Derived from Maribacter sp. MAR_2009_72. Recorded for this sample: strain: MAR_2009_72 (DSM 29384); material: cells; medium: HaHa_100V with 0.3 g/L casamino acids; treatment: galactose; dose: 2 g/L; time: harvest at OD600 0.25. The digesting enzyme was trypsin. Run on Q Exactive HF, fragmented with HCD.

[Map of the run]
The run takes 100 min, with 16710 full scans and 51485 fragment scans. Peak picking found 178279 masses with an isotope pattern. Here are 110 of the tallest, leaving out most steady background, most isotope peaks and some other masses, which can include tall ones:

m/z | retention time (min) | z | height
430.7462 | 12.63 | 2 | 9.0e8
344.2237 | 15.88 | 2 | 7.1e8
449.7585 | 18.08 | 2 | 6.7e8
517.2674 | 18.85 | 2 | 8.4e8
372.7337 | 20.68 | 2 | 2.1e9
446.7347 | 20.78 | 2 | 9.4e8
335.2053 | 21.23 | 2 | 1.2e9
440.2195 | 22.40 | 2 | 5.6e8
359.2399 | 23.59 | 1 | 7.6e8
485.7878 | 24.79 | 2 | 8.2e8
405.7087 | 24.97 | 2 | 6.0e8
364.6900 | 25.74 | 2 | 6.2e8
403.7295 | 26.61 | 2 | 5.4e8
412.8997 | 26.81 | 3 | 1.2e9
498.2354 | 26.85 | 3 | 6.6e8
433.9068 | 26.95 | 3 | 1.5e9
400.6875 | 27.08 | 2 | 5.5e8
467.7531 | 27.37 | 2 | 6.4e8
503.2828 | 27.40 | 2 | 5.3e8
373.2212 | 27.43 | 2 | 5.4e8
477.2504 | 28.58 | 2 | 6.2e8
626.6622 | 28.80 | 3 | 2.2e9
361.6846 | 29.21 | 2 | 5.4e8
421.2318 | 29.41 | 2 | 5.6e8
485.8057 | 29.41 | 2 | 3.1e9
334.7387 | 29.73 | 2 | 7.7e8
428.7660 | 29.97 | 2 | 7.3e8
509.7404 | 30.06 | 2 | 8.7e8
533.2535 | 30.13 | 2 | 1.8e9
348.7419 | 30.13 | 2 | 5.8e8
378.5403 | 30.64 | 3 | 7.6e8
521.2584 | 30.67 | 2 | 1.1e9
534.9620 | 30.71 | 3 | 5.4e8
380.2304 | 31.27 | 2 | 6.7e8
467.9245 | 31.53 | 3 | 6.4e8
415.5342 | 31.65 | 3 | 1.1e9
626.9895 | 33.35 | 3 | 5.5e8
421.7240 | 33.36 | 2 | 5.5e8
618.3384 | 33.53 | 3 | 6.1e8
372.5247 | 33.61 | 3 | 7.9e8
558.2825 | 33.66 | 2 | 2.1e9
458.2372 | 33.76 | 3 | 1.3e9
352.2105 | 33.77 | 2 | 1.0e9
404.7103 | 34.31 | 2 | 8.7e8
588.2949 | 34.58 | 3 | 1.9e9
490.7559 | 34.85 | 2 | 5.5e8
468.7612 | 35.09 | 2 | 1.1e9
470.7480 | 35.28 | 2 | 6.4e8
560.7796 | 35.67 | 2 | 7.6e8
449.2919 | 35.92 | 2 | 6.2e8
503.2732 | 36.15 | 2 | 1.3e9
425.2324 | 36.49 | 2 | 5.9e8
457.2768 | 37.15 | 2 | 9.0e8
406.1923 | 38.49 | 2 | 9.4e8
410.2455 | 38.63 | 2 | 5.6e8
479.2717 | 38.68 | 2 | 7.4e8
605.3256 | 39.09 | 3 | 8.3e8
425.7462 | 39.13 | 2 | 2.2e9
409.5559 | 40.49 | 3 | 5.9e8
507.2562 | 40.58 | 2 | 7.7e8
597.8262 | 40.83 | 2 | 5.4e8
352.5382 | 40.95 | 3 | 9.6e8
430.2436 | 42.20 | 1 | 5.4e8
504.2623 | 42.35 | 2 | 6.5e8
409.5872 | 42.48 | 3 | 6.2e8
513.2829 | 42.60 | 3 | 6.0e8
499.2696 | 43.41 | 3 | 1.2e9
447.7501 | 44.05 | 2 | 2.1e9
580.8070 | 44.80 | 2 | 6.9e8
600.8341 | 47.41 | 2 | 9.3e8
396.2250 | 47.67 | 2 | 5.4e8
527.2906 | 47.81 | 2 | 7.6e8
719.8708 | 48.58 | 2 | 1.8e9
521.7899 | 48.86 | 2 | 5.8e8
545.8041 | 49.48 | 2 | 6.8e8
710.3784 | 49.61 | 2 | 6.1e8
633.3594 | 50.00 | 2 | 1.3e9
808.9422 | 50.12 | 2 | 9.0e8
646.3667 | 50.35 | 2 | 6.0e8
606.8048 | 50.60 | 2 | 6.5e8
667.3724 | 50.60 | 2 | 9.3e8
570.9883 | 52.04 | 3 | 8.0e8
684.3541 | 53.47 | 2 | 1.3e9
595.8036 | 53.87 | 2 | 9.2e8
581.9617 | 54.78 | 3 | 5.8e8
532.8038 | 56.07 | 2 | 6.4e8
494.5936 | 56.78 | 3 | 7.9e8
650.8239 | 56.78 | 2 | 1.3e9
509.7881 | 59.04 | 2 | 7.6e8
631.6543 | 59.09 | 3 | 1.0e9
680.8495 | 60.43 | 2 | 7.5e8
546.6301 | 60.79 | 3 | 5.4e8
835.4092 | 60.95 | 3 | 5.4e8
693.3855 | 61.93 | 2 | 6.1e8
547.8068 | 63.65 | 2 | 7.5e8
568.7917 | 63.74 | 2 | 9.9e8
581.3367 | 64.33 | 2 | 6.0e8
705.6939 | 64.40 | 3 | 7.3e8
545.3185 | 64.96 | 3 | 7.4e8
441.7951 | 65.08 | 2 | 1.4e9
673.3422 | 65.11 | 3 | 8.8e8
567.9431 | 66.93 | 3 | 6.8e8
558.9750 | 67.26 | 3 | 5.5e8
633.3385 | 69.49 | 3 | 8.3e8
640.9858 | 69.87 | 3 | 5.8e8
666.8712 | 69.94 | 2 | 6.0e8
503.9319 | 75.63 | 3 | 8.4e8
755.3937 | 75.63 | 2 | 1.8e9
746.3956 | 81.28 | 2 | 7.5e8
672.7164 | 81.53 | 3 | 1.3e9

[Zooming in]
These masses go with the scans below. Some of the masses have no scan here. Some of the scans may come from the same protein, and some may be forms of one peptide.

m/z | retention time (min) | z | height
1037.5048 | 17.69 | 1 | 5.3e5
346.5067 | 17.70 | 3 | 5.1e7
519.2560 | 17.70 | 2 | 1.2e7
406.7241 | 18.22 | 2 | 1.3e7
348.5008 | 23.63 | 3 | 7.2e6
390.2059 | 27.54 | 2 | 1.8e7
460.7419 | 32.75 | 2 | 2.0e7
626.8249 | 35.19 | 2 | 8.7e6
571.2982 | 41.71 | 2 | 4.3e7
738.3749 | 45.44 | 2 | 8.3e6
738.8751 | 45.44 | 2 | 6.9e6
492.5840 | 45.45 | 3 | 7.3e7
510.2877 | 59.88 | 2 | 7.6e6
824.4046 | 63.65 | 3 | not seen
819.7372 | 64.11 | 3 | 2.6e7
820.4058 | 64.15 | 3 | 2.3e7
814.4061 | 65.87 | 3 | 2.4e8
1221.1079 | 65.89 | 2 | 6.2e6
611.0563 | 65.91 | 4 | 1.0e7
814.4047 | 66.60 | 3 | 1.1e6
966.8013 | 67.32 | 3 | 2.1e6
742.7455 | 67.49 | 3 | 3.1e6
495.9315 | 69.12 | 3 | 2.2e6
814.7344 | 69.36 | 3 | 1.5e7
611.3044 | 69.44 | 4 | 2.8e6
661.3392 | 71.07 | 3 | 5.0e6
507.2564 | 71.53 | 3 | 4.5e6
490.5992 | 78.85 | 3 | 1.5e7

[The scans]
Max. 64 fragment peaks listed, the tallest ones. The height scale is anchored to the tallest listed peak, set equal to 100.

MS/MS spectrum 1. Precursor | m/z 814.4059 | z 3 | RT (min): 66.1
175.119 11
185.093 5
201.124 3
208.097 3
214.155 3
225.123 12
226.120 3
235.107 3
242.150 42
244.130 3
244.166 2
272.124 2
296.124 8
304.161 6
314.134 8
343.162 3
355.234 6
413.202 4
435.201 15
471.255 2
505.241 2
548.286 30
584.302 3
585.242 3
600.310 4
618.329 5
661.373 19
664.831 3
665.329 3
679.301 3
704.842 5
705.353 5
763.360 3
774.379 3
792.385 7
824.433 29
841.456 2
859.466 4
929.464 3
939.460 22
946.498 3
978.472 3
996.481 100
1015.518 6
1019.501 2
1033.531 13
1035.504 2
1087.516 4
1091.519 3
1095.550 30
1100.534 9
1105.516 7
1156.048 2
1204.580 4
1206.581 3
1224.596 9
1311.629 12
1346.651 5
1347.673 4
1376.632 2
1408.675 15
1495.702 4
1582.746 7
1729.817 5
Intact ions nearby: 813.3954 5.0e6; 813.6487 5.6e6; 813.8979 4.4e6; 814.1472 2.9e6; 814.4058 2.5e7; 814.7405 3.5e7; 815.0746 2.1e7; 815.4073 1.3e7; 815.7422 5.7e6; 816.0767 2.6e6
Ranked matches:
1. IQLNDKFSSPSEVGDYILMER [99%]
Marked peaks: 175.12: y(1) +R | 304.16: y(2) +E | 435.20: y(3) +M | 548.29: y(4) +L | 661.37: y(5) +I | 824.43: y(6) +Y | 939.46: y(7) +D | 996.48: y(8) +G | 1095.55: y(9) +V | 1224.60: y(10) +E | 1311.63: y(11) +S | 1408.68: y(12) +P | 704.84: y(12)++ | 1495.70: y(13) +S | 1582.75: y(14) +S | 1729.82: y(15) +F | 929.46: y(16)++ +K | 1100.53: y(19)++ +LND | 242.15: b(2) +IQ | 355.23: b(3) +L | 584.30: b(5) +ND | 859.47: b(7) +KF | 946.50: b(8) +S | 1033.53: b(9) +S | 1346.65: b(12) +PSE | 978.47: y(8)-H2O | 1206.58: y(10)-H2O | 1091.52: y(19)-H2O++ | 1156.05: y(20)-NH3++ | 225.12: b(2)-NH3 | 841.46: b(7)-H2O | 1015.52: b(9)-H2O | 600.31: b(11)-H2O++ | 664.83: b(12)-H2O++ | 214.16: a(2) | 185.09: internal SP | 235.11: internal FS | 244.13: internal DK | 272.12: internal SSP | 296.12: internal PSE-H2O | 314.13: internal PSE | 343.16: internal LND | 413.20: internal PSEV | 471.26: internal LNDK | 505.24: internal NDKF | 665.33: b(12)-H2O++ M+1

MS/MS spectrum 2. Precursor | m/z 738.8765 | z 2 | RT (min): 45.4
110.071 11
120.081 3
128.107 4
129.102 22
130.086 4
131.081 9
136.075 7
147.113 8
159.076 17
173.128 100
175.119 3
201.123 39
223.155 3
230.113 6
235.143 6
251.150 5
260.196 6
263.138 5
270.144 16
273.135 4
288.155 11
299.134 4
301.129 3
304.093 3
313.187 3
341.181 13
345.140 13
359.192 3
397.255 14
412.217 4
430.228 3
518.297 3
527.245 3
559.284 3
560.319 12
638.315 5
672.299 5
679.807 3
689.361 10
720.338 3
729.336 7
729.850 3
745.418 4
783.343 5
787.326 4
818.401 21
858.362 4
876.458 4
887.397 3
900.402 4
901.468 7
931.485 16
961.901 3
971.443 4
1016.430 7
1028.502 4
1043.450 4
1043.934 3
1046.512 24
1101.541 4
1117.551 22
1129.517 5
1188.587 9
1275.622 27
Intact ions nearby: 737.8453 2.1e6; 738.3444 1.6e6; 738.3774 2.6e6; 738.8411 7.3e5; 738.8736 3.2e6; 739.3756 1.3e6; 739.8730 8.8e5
Ranked matches:
1. SISAADIEEYHIK picked at isotope +1 [99%]
Marked peaks: 147.11: y(1) +K | 260.20: y(2) +I | 397.26: y(3) +H | 560.32: y(4) +Y | 689.36: y(5) +E | 818.40: y(6) +E | 931.49: y(7) +I | 1046.51: y(8) +D | 1117.55: y(9) +A | 559.28: y(9)++ | 1188.59: y(10) +A | 1275.62: y(11) +S | 638.32: y(11)++ | 201.12: b(2) +SI | 288.16: b(3) +S | 359.19: b(4) +A | 430.23: b(5) +A | 129.10: y(1)-H2O | 130.09: y(1)-NH3 | 1028.50: y(8)-H2O | 270.14: b(3)-H2O | 341.18: b(4)-H2O | 412.22: b(5)-H2O | 527.25: b(6)-H2O | 173.13: a(2) | 729.85: parent-NH3++ | 131.08: internal SA-CO | 159.08: internal SA | 223.16: internal HI-CO | 230.11: internal SAA | 251.15: internal HI | 273.14: internal YH-CO | 301.13: internal YH | 345.14: internal SAAD | 110.07: imm. H | 136.08: imm. Y

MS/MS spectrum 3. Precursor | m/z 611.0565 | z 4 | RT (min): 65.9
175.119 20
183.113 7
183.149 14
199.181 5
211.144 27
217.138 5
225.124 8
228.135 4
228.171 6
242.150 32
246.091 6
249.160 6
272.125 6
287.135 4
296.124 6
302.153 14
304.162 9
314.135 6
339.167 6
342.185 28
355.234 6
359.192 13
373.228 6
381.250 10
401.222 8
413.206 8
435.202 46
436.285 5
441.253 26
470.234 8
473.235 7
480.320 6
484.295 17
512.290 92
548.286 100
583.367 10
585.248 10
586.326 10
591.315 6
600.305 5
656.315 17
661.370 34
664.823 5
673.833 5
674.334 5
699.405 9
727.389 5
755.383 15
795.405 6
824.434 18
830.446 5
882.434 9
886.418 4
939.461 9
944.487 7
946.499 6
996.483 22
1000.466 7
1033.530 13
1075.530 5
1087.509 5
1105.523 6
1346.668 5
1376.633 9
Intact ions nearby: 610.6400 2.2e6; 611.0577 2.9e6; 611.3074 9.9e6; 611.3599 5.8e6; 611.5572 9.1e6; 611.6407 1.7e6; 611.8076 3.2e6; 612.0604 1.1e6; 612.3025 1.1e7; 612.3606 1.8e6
The same neutral mass as scan 1, in a different charge state and at about the same time. Recurring here: scan 1's y(1), y(2), y(3), y(4), y(5), y(6), y(7) and y(8).
Ranked matches:
1. IQLNDKFSSPSEVGDYILMER [99%]
Marked peaks: 175.12: y(1) +R | 304.16: y(2) +E | 435.20: y(3) +M | 548.29: y(4) +L | 661.37: y(5) +I | 824.43: y(6) +Y | 939.46: y(7) +D | 470.23: y(7)++ | 996.48: y(8) +G | 656.32: y(11)++ +SEV | 242.15: b(2) +IQ | 355.23: b(3) +L | 946.50: b(8) | 1033.53: b(9) +S | 1346.67: b(12) +PSE | 673.83: b(12)++ | 287.14: y(2)-NH3 | 225.12: b(2)-NH3 | 600.31: b(11)-H2O++ | 664.82: b(12)-H2O++ | 228.14: internal LN | 272.13: internal SSP | 296.12: internal PSE-H2O | 314.14: internal PSE | 413.21: internal PSEV | 585.25: internal PSEVGD | 674.33: b(12)++ M+1
Likely co-fragmented peptide: RSPEWVMNMIINPDK, charge 3, m/z 610.64; its peaks: 359.19: y(3) | 473.24: y(4) | 699.41: y(6) | 755.38: b(6) | 830.45: y(7) | 886.42: b(7) | 944.49: y(8) | 1000.47: b(8) | 1075.53: y(9)

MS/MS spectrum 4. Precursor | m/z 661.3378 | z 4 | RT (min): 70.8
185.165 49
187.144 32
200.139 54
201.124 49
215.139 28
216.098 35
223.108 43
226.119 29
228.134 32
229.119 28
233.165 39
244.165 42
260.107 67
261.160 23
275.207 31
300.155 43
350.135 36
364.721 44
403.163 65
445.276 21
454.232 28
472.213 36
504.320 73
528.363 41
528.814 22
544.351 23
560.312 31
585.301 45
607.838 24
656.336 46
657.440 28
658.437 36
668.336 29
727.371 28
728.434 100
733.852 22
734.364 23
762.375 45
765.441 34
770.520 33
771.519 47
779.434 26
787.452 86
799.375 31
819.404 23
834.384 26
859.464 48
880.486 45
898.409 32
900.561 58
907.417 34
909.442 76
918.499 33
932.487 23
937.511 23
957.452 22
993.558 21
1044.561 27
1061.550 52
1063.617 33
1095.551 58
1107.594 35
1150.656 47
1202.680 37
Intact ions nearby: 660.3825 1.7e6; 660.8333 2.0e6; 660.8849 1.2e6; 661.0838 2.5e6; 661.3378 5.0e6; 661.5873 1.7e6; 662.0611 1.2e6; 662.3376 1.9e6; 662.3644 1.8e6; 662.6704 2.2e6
Ranked matches:
1. RADELAAETIQHMMSEVPQLDKK picked at isotope +2 [99%]
Marked peaks: 275.21: y(2) +KK | 728.43: y(6) | 364.72: y(6)++ | 472.21: b(4) | 585.30: b(5) +L | 656.34: b(6) +A | 727.37: b(7) +A | 957.45: b(9) +ET | 668.34: b(12)++ +IQH | 733.85: b(13)++ +M | 799.38: b(14)++ +M | 907.42: b(16)++ +SE | 834.38: b(15)-NH3++ | 898.41: b(16)-H2O++ | 454.23: internal EVPQ

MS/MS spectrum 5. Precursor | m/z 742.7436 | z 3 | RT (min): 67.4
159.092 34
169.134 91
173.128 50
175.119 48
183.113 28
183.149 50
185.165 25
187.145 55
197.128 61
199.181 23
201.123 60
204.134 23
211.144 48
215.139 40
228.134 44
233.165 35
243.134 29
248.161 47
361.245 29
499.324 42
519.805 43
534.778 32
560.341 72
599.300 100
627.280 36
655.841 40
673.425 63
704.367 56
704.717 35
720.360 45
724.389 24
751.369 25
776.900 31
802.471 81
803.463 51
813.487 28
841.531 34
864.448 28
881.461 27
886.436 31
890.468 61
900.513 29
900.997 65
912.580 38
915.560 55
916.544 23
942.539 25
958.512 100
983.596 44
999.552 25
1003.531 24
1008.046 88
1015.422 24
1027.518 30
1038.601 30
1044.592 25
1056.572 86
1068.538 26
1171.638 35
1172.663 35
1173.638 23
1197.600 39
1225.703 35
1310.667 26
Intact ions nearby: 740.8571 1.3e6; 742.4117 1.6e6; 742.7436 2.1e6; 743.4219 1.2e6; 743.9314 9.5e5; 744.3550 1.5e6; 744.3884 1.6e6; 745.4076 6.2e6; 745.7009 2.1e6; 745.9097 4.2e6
Ranked matches:
1. IPVDERPVFGAELEIAQITK picked at isotope +1 [99%]
Marked peaks: 248.16: y(2) +TK | 361.25: y(3) +I | 560.34: y(5) +AQ | 673.43: y(6) +I | 802.47: y(7) +E | 915.56: y(8) +L | 1044.59: y(9) +E | 1172.66: y(11) +GA | 901.00: y(16)++ | 958.51: y(17)++ +D | 1008.05: y(18)++ +V | 1056.57: y(19)++ +P | 704.72: y(19)+++ | 211.14: b(2) +IP | 1310.67: b(12) | 655.84: b(12)++ | 776.90: b(14)++ +LE | 183.15: a(2)

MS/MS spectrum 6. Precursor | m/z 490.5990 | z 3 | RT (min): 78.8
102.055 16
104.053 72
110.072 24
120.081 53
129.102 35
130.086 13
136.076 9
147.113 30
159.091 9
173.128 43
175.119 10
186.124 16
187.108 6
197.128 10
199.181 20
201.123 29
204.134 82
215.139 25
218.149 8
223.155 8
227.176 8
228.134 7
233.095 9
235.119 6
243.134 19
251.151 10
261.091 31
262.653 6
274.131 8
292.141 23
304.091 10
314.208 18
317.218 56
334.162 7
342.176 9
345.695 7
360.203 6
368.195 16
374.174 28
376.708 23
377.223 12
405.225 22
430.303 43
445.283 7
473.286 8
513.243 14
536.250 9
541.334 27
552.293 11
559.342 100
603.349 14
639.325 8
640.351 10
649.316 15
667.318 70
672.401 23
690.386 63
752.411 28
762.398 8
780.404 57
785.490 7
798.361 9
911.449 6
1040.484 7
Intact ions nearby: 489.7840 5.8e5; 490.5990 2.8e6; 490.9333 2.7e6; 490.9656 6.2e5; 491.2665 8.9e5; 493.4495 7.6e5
Ranked matches:
1. GPHIFDIMELLGK [99%]
Marked peaks: 147.11: y(1) +K | 204.13: y(2) +G | 317.22: y(3) +L | 430.30: y(4) +L | 559.34: y(5) +E | 690.39: y(6) +M | 345.70: y(6)++ | 292.14: b(3) +GPH | 405.23: b(4) +I | 552.29: b(5) +F | 667.32: b(6) +D | 334.16: b(6)++ | 780.40: b(7) +I | 911.45: b(8) +M | 1040.48: b(9) +E | 129.10: y(1)-H2O | 130.09: y(1)-NH3 | 186.12: y(2)-H2O | 187.11: y(2)-NH3 | 541.33: y(5)-H2O | 274.13: b(3)-H2O | 649.32: b(6)-H2O | 762.40: b(7)-H2O | 639.33: a(6) | 752.41: a(7) | 199.18: internal LL-CO | 215.14: internal EL-CO | 223.16: internal HI-CO | 227.18: internal LL | 233.10: internal ME-CO | 235.12: internal PH | 243.13: internal EL | 251.15: internal HI | 261.09: internal ME | 374.17: internal IME | 513.24: internal HIFD | 102.06: imm. E | 104.05: imm. M | 110.07: imm. H | 120.08: imm. F

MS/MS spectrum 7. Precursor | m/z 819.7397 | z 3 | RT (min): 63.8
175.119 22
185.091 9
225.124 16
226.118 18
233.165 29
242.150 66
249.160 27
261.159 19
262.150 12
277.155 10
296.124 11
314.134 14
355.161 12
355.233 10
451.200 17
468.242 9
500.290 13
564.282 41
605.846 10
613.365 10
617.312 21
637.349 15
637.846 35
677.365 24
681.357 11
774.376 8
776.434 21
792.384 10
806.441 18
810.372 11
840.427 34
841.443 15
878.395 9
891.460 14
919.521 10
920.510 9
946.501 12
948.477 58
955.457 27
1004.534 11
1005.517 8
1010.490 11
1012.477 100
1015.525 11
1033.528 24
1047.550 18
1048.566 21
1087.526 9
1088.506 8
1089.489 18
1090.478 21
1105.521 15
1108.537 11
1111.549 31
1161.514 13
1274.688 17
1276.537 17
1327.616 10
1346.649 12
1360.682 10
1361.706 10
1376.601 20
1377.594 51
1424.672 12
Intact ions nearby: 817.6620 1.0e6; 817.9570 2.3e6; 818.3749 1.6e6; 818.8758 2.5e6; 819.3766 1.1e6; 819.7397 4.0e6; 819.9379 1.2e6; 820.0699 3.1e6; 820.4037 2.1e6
Against scan 3, the neutral mass is about 16.00 Da heavier. Recurring here: that scan's b(2), b(3), b(8), b(9), b(12) and y(1). Moved by the same mass: scan 3's y(3) to 451.20, y(4) to 564.28, y(5) to 677.37, y(6) to 840.43, y(7) to 955.46.
Ranked matches:
1. IQLNDKFSSPSEVGDYILM(ox)ER [99%]
Marked peaks: 175.12: y(1) +R | 451.20: y(3) +M(ox)E | 564.28: y(4) +L | 677.37: y(5) +I | 840.43: y(6) +Y | 955.46: y(7) +D | 1012.48: y(8) +G | 1111.55: y(9) +V | 1327.62: y(11) +SE | 1424.67: y(12) +P | 1108.54: y(19)++ | 242.15: b(2) +IQ | 355.23: b(3) +L | 946.50: b(8) | 1033.53: b(9) +S | 1346.65: b(12) +PSE | 613.37: y(5)-CH4SO | 776.43: y(6)-CH4SO | 891.46: y(7)-CH4SO | 948.48: y(8)-CH4SO | 1047.55: y(9)-CH4SO | 1360.68: y(12)-CH4SO | 225.12: b(2)-NH3 | 1015.53: b(9)-H2O | 185.09: internal SP | 249.16: internal YI-CO | 277.16: internal YI | 296.12: internal PSE-H2O | 314.13: internal PSE

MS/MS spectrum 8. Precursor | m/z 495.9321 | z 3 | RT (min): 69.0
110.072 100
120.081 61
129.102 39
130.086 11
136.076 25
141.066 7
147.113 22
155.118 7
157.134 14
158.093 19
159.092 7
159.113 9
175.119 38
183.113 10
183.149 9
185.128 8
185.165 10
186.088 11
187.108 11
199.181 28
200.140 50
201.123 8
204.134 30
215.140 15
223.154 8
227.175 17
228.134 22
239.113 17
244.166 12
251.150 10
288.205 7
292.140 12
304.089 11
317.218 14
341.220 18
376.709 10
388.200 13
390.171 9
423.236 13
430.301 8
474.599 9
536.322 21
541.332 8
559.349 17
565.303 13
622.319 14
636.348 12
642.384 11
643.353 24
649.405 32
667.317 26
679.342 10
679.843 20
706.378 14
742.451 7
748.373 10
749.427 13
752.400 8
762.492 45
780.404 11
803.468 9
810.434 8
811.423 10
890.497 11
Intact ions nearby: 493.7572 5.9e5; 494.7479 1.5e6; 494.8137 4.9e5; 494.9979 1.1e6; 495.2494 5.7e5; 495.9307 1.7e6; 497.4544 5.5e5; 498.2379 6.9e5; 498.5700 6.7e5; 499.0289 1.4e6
Compared with scan 6, this peptide measures about 16.00 Da heavier. Recurring here: that scan's b(3), b(6), b(7), y(1), y(2), y(3), y(4) and y(5). Shifted by that mass: that scan's y(6) to 706.38.
Ranked matches:
1. GPHIFDIM(ox)ELLGK [99%]
Marked peaks: 147.11: y(1) +K | 204.13: y(2) +G | 317.22: y(3) +L | 159.11: y(3)++ | 430.30: y(4) +L | 559.35: y(5) +E | 706.38: y(6) +M(ox) | 292.14: b(3) +GPH | 667.32: b(6) +IFD | 780.40: b(7) +I | 129.10: y(1)-H2O | 130.09: y(1)-NH3 | 187.11: y(2)-NH3 | 541.33: y(5)-H2O | 642.38: y(6)-CH4SO | 474.60: parent-CH4SO+++ | 390.17: internal IM(ox)E | 110.07: imm. H | 120.08: imm. F
Likely co-fragmented peptide: NLLLIFTR, charge 2, m/z 495.31; its peaks: 175.12: y(1) | 228.13: b(2) | 341.22: b(3) | 423.24: y(3) | 536.32: y(4) | 649.41: y(5) | 762.49: y(6)

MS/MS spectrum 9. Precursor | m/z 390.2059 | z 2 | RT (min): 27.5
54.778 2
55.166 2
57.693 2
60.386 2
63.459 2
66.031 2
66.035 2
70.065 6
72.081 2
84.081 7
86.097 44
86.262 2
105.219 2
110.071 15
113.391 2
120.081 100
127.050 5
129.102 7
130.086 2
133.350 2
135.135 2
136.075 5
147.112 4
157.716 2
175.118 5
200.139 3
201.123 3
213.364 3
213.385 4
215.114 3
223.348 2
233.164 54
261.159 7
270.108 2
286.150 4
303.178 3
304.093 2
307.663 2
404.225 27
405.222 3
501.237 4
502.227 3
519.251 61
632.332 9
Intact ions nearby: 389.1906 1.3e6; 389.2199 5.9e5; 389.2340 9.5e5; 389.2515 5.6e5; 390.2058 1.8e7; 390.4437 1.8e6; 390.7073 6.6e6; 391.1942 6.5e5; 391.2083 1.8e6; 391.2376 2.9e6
Ranked matches:
1. FLDTAGR [90%]
Source protein: a variant or close relative of 50S ribosomal protein L31 (SAMN05192540_3451, A0A1H4TF84, Maribacter dokdonensis)
Marked peaks: 175.12: y(1) +R | 303.18: y(3) +AG | 404.23: y(4) +T | 519.25: y(5) +D | 632.33: y(6) +L | 261.16: b(2) +FL | 215.11: y(2)-NH3 | 286.15: y(3)-NH3 | 501.24: y(5)-H2O | 502.23: y(5)-NH3 | 307.66: y(6)-H2O++ | 233.16: a(2) | 86.10: imm. L/I | 120.08: imm. F

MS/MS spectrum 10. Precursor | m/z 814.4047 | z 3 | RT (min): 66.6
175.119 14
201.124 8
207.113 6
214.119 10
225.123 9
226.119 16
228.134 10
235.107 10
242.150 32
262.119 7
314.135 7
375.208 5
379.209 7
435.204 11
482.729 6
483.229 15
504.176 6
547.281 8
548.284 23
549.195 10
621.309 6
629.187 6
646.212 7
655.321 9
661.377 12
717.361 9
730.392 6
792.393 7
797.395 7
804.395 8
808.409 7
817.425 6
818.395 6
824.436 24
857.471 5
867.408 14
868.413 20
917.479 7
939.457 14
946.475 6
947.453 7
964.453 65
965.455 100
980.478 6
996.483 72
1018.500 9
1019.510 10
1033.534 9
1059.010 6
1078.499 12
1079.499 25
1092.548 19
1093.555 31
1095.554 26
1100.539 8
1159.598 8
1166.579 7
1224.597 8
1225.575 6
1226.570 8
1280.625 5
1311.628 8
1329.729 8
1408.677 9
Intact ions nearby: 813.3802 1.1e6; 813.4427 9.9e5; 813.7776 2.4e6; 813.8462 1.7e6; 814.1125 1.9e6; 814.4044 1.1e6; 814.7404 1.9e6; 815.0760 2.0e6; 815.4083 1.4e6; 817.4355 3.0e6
Same precursor as scan 1. The peaks in common include that scan's y(6), y(7), y(8), y(9), y(10), y(11), y(12) and y(19)++.
Ranked matches:
1. IQLNDKFSSPSEVGDYILMER [99%]
Marked peaks: 175.12: y(1) +R | 435.20: y(3) +ME | 548.28: y(4) +L | 661.38: y(5) +I | 824.44: y(6) +Y | 939.46: y(7) +D | 996.48: y(8) +G | 1095.55: y(9) +V | 1224.60: y(10) +E | 1311.63: y(11) +S | 1408.68: y(12) +P | 1100.54: y(19)++ | 242.15: b(2) +IQ | 1033.53: b(9) | 225.12: b(2)-NH3 | 808.41: parent-H2O+++ | 314.14: internal PSE

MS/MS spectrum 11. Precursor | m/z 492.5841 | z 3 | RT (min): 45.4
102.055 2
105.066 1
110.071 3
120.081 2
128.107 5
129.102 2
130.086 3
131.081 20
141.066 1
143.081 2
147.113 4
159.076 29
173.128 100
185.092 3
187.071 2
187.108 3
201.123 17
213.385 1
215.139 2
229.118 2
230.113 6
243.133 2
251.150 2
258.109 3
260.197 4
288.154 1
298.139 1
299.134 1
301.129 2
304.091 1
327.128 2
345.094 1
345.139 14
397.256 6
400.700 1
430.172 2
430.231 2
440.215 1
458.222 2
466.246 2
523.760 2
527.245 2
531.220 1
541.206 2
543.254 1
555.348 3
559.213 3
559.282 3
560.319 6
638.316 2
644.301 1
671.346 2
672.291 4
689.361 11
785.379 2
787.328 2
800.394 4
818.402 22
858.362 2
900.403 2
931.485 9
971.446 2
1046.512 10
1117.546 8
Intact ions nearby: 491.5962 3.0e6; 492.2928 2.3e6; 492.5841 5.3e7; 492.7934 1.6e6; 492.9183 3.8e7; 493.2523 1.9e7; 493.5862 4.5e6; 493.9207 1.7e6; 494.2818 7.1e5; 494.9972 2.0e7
Ranked matches:
1. SISAADIEEYHIK [99%]
Marked peaks: 147.11: y(1) +K | 260.20: y(2) +I | 397.26: y(3) +H | 560.32: y(4) +Y | 689.36: y(5) +E | 818.40: y(6) +E | 931.49: y(7) +I | 466.25: y(7)++ | 1046.51: y(8) +D | 523.76: y(8)++ | 1117.55: y(9) +A | 559.28: y(9)++ | 638.32: y(11)++ +SA | 201.12: b(2) +SI | 288.15: b(3) +S | 430.23: b(5) +AA | 129.10: y(1)-H2O | 130.09: y(1)-NH3 | 671.35: y(5)-H2O | 800.39: y(6)-H2O | 400.70: y(6)-H2O++ | 527.25: b(6)-H2O | 173.13: a(2) | 131.08: internal SA-CO | 141.07: internal SA-H2O | 143.08: internal AA | 159.08: internal SA | 187.07: internal AD | 215.14: internal IE-CO | 229.12: internal DI | 230.11: internal SAA | 243.13: internal IE | 251.15: internal HI | 258.11: internal AAD | 301.13: internal YH | 345.14: internal SAAD | 430.17: internal EYH | 543.25: internal EYHI | 559.21: internal EEYH | 102.06: imm. E | 110.07: imm. H

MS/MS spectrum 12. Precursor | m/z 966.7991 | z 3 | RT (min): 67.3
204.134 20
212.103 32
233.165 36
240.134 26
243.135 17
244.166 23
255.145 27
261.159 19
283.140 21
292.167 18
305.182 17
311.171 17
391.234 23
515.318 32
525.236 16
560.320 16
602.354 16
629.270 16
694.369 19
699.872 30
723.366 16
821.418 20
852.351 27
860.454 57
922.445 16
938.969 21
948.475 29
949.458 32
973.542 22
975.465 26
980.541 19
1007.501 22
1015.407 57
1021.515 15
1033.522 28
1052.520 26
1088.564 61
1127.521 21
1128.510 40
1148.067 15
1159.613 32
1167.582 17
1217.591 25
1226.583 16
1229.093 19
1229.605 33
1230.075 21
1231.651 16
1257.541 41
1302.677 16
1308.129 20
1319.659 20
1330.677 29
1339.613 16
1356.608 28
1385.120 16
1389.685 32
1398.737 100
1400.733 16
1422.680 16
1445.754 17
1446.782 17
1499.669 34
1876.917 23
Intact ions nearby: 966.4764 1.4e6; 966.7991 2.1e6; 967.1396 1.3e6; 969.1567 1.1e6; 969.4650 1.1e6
Ranked matches: no peptide assigned

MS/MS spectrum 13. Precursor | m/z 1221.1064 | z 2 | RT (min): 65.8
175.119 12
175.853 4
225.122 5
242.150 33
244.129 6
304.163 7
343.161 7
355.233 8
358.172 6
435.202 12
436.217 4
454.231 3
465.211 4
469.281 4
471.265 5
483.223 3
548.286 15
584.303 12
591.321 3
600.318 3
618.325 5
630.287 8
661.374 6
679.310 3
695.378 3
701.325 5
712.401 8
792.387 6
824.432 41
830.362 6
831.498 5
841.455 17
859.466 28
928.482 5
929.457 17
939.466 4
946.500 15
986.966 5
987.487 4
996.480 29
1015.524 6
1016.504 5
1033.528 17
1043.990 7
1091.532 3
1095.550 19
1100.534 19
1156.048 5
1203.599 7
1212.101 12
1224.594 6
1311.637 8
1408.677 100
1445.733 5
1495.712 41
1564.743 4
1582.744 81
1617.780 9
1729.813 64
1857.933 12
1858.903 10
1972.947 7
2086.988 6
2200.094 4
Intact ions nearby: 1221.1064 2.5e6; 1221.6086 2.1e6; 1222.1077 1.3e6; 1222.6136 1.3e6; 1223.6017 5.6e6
Same neutral mass as scan 3, at another charge and at about the same time. Shared peaks include that scan's y(1), y(2), y(3), y(4), y(5), y(6), y(7) and y(8).
Ranked matches:
1. IQLNDKFSSPSEVGDYILMER [99%]
Marked peaks: 175.12: y(1) +R | 304.16: y(2) +E | 435.20: y(3) +M | 548.29: y(4) +L | 661.37: y(5) +I | 824.43: y(6) +Y | 939.47: y(7) +D | 996.48: y(8) +G | 1095.55: y(9) +V | 1224.59: y(10) +E | 1311.64: y(11) +S | 1408.68: y(12) +P | 1495.71: y(13) +S | 1582.74: y(14) +S | 1729.81: y(15) +F | 1857.93: y(16) +K | 929.46: y(16)++ | 1972.95: y(17) +D | 986.97: y(17)++ | 2086.99: y(18) +N | 1043.99: y(18)++ | 1100.53: y(19)++ +L | 242.15: b(2) +IQ | 355.23: b(3) +L | 469.28: b(4) +N | 584.30: b(5) +D | 712.40: b(6) +K | 859.47: b(7) +F | 946.50: b(8) +S | 1033.53: b(9) +S | 1445.73: b(13) | 1617.78: b(15) +GD | 1564.74: y(14)-H2O | 1091.53: y(19)-H2O++ | 1156.05: y(20)-NH3++ | 225.12: b(2)-NH3 | 695.38: b(6)-NH3 | 841.46: b(7)-H2O | 928.48: b(8)-H2O | 1015.52: b(9)-H2O | 1016.50: b(9)-NH3 | 1212.10: parent-H2O++ | 244.13: internal DK | 343.16: internal LND | 358.17: internal NDK

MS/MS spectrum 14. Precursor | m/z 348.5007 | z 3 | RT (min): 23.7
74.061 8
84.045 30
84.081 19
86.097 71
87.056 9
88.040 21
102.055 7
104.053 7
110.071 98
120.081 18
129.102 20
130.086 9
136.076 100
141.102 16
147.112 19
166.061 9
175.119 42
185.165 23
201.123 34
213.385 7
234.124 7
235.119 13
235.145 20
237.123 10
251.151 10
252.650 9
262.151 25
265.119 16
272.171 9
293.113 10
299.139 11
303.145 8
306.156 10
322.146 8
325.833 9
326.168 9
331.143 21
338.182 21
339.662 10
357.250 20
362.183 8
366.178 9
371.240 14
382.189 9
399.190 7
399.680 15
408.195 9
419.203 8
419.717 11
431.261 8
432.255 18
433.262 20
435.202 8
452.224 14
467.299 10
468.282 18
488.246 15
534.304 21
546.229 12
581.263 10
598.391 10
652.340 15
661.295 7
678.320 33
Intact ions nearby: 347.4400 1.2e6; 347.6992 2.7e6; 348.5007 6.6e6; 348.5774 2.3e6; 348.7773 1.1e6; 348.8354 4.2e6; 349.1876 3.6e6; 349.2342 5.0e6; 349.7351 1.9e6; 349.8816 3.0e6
Ranked matches:
1. DIHPENYR [99%]
Source protein: 50S ribosomal protein L31 (SAMN05192540_3451, A0A1H4TF84, Maribacter dokdonensis)
Marked peaks: 175.12: y(1) +R | 338.18: y(2) +Y | 452.22: y(3) +N | 581.26: y(4) +E | 678.32: y(5) +P | 339.66: y(5)++ | 408.20: y(6)++ +H | 366.18: b(3) +DIH | 435.20: b(7)++ | 661.30: y(5)-NH3 | 399.19: y(6)-H2O++ | 399.68: y(6)-NH3++ | 88.04: a(1) | 201.12: a(2) | 235.12: internal HP | 251.15: internal IH | 84.05: imm. E-H2O | 86.10: imm. L/I | 87.06: imm. N | 102.06: imm. E | 110.07: imm. H | 136.08: imm. Y

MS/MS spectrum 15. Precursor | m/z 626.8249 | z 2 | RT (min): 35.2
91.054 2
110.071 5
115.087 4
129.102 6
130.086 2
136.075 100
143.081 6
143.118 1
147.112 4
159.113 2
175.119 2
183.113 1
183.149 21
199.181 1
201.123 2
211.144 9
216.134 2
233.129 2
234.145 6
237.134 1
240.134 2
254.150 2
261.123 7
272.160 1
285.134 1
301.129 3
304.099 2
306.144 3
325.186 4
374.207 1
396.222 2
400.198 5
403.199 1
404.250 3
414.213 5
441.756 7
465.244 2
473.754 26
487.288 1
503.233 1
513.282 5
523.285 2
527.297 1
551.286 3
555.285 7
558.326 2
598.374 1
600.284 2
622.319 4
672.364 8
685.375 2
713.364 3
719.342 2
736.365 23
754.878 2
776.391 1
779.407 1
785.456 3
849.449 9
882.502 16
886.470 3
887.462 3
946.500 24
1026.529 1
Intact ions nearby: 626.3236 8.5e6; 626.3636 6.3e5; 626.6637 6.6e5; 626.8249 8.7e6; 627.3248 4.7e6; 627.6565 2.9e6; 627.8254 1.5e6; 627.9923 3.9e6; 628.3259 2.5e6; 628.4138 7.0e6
Ranked matches: not identified

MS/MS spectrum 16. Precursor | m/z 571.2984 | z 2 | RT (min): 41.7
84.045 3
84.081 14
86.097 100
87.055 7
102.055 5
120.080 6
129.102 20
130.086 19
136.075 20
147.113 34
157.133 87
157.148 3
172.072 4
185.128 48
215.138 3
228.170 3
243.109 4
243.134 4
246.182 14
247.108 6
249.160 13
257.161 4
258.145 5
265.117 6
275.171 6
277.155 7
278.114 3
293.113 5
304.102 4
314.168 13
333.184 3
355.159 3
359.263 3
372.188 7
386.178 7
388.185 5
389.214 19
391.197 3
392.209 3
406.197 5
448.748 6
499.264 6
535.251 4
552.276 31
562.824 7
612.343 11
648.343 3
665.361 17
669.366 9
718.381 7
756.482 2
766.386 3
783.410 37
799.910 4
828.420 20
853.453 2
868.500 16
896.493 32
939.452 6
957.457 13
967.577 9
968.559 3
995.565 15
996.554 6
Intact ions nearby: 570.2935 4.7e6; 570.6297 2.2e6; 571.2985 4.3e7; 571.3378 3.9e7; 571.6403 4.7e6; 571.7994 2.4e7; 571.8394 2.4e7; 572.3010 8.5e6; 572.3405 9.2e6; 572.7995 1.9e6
Ranked matches:
1. ALEYLYNQK [99%]
Marked peaks: 147.11: y(1) +K | 275.17: y(2) +Q | 389.21: y(3) +N | 552.28: y(4) +Y | 665.36: y(5) +L | 333.18: y(5)++ | 828.42: y(6) +Y | 957.46: y(7) +E | 185.13: b(2) +AL | 314.17: b(3) +E | 129.10: y(1)-H2O | 130.09: y(1)-NH3 | 257.16: y(2)-H2O | 258.15: y(2)-NH3 | 372.19: y(3)-NH3 | 535.25: y(4)-NH3 | 406.20: y(6)-NH3++ | 939.45: y(7)-H2O | 157.13: a(2) | 215.14: internal LE-CO | 243.11: internal NQ | 243.13: internal LE | 249.16: internal YL-CO | 265.12: internal EY-CO | 277.16: internal YL | 278.11: internal YN | 293.11: internal EY | 391.20: internal LYN | 84.05: imm. E-H2O | 84.08: imm. K-NH3 | 86.10: imm. L/I | 87.06: imm. N | 102.06: imm. E | 136.08: imm. Y
Likely co-fragmented peptide: RNDLIGNLVK, charge 2, m/z 571.34; its peaks: 246.18: y(2) | 359.26: y(3) | 386.18: b(3) | 499.26: b(4) | 612.34: b(5) | 669.37: b(6) | 783.41: b(7) | 896.49: b(8) | 995.57: b(9)

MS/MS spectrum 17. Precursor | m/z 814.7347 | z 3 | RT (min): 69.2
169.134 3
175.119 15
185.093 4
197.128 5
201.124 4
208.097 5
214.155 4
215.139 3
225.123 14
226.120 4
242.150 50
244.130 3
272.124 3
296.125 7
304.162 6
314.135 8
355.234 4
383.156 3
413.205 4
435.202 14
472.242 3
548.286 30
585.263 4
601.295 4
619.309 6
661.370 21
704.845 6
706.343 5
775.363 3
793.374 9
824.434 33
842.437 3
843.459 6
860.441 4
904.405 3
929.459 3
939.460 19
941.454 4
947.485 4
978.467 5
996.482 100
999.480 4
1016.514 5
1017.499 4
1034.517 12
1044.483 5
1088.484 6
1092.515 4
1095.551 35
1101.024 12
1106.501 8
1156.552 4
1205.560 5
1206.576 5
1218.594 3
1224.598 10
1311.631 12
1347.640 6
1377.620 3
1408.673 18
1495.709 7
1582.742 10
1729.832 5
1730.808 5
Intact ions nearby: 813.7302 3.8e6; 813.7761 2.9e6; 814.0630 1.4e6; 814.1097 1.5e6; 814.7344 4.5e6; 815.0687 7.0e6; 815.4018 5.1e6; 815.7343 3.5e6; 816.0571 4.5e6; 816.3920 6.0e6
Compared with scan 13, this peptide measures about 0.98 Da heavier. Shared peaks include that scan's y(8), y(9), y(10), y(11), y(12), y(13), y(14) and y(16)++. Moved by the same mass, divided by the ion's charge: scan 13's b(8) to 947.49, b(9) to 1034.52, y(18)++ to 1044.48, y(19)++ to 1101.02.
Ranked matches:
1. IQLN(deam)DKFSSPSEVGDYILMER [95%]
Marked peaks: 175.12: y(1) +R | 304.16: y(2) +E | 435.20: y(3) +M | 548.29: y(4) +L | 661.37: y(5) +I | 824.43: y(6) +Y | 939.46: y(7) +D | 996.48: y(8) +G | 1095.55: y(9) +V | 1224.60: y(10) +E | 1311.63: y(11) +S | 1408.67: y(12) +P | 704.85: y(12)++ | 1495.71: y(13) +S | 1582.74: y(14) +S | 929.46: y(16)++ +KF | 1044.48: y(18)++ +N(deam)D | 1101.02: y(19)++ +L | 242.15: b(2) +IQ | 355.23: b(3) +L | 947.49: b(8) | 1034.52: b(9) +S | 1218.59: b(11) +PS | 1347.64: b(12) +E | 978.47: y(8)-H2O | 1206.58: y(10)-H2O | 1092.52: y(19)-NH3++ | 225.12: b(2)-NH3 | 842.44: b(7)-H2O | 1016.51: b(9)-H2O | 601.30: b(11)-NH3++ | 214.16: a(2) | 185.09: internal SP | 244.13: internal DK | 272.12: internal SSP | 296.13: internal PSE-H2O | 314.14: internal PSE | 413.21: internal PSEV | 472.24: internal LN(deam)DK

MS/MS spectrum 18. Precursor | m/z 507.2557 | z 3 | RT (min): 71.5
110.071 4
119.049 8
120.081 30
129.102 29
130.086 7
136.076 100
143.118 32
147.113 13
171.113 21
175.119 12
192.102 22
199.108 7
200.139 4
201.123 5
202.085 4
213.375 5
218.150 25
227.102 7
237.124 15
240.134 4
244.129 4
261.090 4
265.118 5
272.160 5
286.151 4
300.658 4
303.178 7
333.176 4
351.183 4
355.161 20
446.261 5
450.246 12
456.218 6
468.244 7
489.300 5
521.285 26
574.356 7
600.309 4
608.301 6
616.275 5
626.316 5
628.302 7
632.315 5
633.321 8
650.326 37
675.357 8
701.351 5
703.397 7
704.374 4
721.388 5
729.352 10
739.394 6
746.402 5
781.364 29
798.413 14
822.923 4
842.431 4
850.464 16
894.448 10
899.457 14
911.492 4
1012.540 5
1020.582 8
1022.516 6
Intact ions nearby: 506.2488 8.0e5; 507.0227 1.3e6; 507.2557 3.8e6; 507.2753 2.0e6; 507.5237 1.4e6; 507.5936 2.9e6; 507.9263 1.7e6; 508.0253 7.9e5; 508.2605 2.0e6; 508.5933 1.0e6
Ranked matches:
1. AVTPEQIMEAFQR [99%]
Marked peaks: 175.12: y(1) +R | 303.18: y(2) +Q | 450.25: y(3) +F | 521.29: y(4) +A | 650.33: y(5) +E | 781.36: y(6) +M | 894.45: y(7) +I | 1022.52: y(8) +Q | 171.11: b(2) +AV | 272.16: b(3) +T | 626.32: b(6) +PEQ | 739.39: b(7) +I | 286.15: y(2)-NH3 | 632.32: y(5)-H2O | 608.30: b(6)-H2O | 721.39: b(7)-H2O | 143.12: a(2) | 355.16: internal PEQ | 468.24: internal PEQI | 120.08: imm. F
Likely co-fragmented peptide: YTADRDGILGIFEKLDAK, charge 4, m/z 507.02; its peaks: 147.11: y(1) | 218.15: y(2) | 265.12: b(2) | 333.18: y(3) | 446.26: y(4) | 574.36: y(5) | 703.40: y(6) | 850.46: y(7)

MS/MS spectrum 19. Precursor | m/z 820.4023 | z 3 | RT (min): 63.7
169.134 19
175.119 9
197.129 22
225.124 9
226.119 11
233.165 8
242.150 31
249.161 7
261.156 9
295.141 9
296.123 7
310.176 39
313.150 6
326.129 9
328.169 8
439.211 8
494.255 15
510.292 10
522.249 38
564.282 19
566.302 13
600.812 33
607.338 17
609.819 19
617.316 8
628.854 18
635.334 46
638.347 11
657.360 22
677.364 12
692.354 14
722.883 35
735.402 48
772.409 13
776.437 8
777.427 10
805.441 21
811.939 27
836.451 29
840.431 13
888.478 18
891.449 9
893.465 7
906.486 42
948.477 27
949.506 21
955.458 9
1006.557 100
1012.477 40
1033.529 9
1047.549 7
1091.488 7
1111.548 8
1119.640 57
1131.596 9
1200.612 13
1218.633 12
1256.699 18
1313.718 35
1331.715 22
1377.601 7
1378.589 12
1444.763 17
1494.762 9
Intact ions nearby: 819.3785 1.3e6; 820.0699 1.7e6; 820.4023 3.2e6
Ranked matches:
1. IQLNDKFSSPSEVGDYILM(ox)ER picked at isotope +2 [85%]
2. something else [15%]
Marked peaks: 175.12: y(1) +R | 564.28: y(4) +LM(ox)E | 677.36: y(5) +I | 840.43: y(6) +Y | 955.46: y(7) +D | 1012.48: y(8) +G | 1111.55: y(9) +V | 242.15: b(2) +IQ | 1033.53: b(9) | 948.48: y(8)-CH4SO | 1047.55: y(9)-CH4SO | 225.12: b(2)-NH3 | 566.30: b(5)-H2O

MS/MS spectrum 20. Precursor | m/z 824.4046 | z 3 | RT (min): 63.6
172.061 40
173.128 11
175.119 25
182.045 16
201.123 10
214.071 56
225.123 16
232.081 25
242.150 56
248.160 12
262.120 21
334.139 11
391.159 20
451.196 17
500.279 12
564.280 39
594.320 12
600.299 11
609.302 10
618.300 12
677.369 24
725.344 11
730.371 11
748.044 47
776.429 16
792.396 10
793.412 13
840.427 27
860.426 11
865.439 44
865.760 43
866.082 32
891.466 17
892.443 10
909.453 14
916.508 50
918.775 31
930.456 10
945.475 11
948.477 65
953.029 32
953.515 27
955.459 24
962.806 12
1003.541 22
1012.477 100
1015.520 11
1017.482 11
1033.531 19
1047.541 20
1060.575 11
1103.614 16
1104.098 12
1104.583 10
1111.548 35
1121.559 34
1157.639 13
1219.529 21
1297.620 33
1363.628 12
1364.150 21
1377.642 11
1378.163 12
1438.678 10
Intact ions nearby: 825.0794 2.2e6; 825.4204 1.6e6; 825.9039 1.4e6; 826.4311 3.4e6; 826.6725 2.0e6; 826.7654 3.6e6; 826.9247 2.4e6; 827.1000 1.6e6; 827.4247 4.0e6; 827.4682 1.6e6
Relative to scan 7, this peptide measures about 13.99 Da heavier. The peaks in common include scan 7's y(1), y(3), y(4), y(5), y(6), y(7), y(8) and y(9). Shifted by that mass: that scan's y(12) to 1438.68.
Ranked matches:
1. IQLNDKFSSPSE(me)VGDYILM(ox)ER [85%]
2. something else [15%]
Marked peaks: 175.12: y(1) +R | 451.20: y(3) +M(ox)E | 564.28: y(4) +L | 677.37: y(5) +I | 840.43: y(6) +Y | 955.46: y(7) +D | 1012.48: y(8) +G | 1111.55: y(9) +V | 1438.68: y(12) +PSE(me) | 242.15: b(2) +IQ | 1033.53: b(9) | 609.30: b(11)++ +PS | 730.37: b(13)++ +E(me)V | 500.28: y(4)-CH4SO | 776.43: y(6)-CH4SO | 948.48: y(8)-CH4SO | 1047.54: y(9)-CH4SO | 225.12: b(2)-NH3 | 1015.52: b(9)-H2O | 600.30: b(11)-H2O++ | 945.48: b(17)-H2O++

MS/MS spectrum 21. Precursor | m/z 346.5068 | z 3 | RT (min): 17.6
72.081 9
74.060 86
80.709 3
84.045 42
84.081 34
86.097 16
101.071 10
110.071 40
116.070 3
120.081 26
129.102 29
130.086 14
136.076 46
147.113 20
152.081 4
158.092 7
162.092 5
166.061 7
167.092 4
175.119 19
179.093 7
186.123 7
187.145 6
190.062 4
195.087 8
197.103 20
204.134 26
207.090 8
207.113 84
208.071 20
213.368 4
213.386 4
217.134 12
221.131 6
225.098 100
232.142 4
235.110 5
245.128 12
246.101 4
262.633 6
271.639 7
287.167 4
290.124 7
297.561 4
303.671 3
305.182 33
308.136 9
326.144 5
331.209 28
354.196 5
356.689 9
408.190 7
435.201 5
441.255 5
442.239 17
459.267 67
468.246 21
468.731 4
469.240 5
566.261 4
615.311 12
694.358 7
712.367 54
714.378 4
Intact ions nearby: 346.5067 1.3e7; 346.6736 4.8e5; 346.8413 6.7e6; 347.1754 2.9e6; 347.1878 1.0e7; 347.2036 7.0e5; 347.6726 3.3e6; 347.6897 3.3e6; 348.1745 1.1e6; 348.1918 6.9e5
Ranked matches:
1. TSHPFYTGK [99%]
Source protein: 50S ribosomal protein L31 (SAMN05192540_3451, A0A1H4TF84, Maribacter dokdonensis)
Marked peaks: 147.11: y(1) +K | 74.06: y(1)++ | 204.13: y(2) +G | 305.18: y(3) +T | 468.25: y(4) +Y | 615.31: y(5) +F | 712.37: y(6) +P | 356.69: y(6)++ | 468.73: y(8)++ +SH | 326.14: b(3) +TSH | 129.10: y(1)-H2O | 130.09: y(1)-NH3 | 186.12: y(2)-H2O | 287.17: y(3)-H2O | 694.36: y(6)-H2O | 308.14: b(3)-H2O | 408.19: internal PFY | 566.26: internal PFYTG | 84.08: imm. K-NH3 | 110.07: imm. H | 120.08: imm. F | 136.08: imm. Y

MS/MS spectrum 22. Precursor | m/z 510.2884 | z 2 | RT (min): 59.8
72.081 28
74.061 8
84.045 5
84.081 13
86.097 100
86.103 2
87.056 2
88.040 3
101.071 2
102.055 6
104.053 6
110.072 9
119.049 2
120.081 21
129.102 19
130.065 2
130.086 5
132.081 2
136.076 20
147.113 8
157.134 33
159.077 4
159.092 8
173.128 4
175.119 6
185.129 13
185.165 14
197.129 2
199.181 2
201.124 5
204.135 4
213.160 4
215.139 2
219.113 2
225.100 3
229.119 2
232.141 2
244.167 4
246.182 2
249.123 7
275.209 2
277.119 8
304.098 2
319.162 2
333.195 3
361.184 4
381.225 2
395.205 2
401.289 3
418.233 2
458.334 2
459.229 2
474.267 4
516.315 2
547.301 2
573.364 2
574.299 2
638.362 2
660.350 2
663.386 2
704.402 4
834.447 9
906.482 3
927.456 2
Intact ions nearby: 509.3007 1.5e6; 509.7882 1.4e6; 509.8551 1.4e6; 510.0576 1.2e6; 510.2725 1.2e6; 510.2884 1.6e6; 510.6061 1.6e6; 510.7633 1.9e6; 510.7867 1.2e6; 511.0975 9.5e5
Ranked matches:
1. LAMMDVLVK [90%]
Marked peaks: 147.11: y(1) +K | 246.18: y(2) +V | 458.33: y(4) +VL | 573.36: y(5) +D | 704.40: y(6) +M | 906.48: y(8) +AM | 185.13: b(2) +LA | 129.10: y(1)-H2O | 130.09: y(1)-NH3 | 157.13: a(2) | 185.17: internal VL-CO | 213.16: internal VL | 459.23: internal MDVL | 72.08: imm. V | 84.08: imm. K-NH3 | 86.10: imm. L/I | 88.04: imm. D | 104.05: imm. M

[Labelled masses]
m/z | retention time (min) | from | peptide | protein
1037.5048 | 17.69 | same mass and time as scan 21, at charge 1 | TSHPFYTGK | 50S ribosomal protein L31 (A0A1H4TF84)
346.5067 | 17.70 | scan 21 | TSHPFYTGK | 50S ribosomal protein L31 (A0A1H4TF84)
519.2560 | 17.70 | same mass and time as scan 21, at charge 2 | TSHPFYTGK | 50S ribosomal protein L31 (A0A1H4TF84)
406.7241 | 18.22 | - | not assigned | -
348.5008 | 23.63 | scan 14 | DIHPENYR | 50S ribosomal protein L31 (A0A1H4TF84)
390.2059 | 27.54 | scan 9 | FLDTAGR | a variant or close relative of 50S ribosomal protein L31 (A0A1H4TF84)
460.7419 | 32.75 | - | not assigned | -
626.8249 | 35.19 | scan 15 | not assigned | -
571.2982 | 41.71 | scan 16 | ALEYLYNQK | -
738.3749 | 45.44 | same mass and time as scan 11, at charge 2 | SISAADIEEYHIK | -
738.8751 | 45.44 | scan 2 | SISAADIEEYHIK picked at isotope +1 | -
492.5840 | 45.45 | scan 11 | SISAADIEEYHIK | -
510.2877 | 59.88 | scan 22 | LAMMDVLVK | -
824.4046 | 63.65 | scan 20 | IQLNDKFSSPSE(me)VGDYILM(ox)ER | -
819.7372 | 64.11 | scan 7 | IQLNDKFSSPSEVGDYILM(ox)ER | -
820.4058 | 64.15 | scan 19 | IQLNDKFSSPSEVGDYILM(ox)ER picked at isotope +2 | -
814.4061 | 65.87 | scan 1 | IQLNDKFSSPSEVGDYILMER | -
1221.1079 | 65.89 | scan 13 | IQLNDKFSSPSEVGDYILMER | -
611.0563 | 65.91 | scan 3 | IQLNDKFSSPSEVGDYILMER | -
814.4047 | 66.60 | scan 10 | IQLNDKFSSPSEVGDYILMER | -
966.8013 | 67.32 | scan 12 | not assigned | -
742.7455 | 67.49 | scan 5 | IPVDERPVFGAELEIAQITK picked at isotope +1 | -
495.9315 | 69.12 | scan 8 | GPHIFDIM(ox)ELLGK | -
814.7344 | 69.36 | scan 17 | IQLN(deam)DKFSSPSEVGDYILMER | -
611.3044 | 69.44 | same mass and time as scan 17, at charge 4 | IQLN(deam)DKFSSPSEVGDYILMER | -
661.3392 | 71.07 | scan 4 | RADELAAETIQHMMSEVPQLDKK picked at isotope +2 | -
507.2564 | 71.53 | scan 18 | AVTPEQIMEAFQR | -
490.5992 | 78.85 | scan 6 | GPHIFDIMELLGK | -

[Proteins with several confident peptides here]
- Scans 9, 14 and 21: 3 peptides of 50S ribosomal protein L31 (SAMN05192540_3451, A0A1H4TF84, Maribacter dokdonensis) or of its close relatives.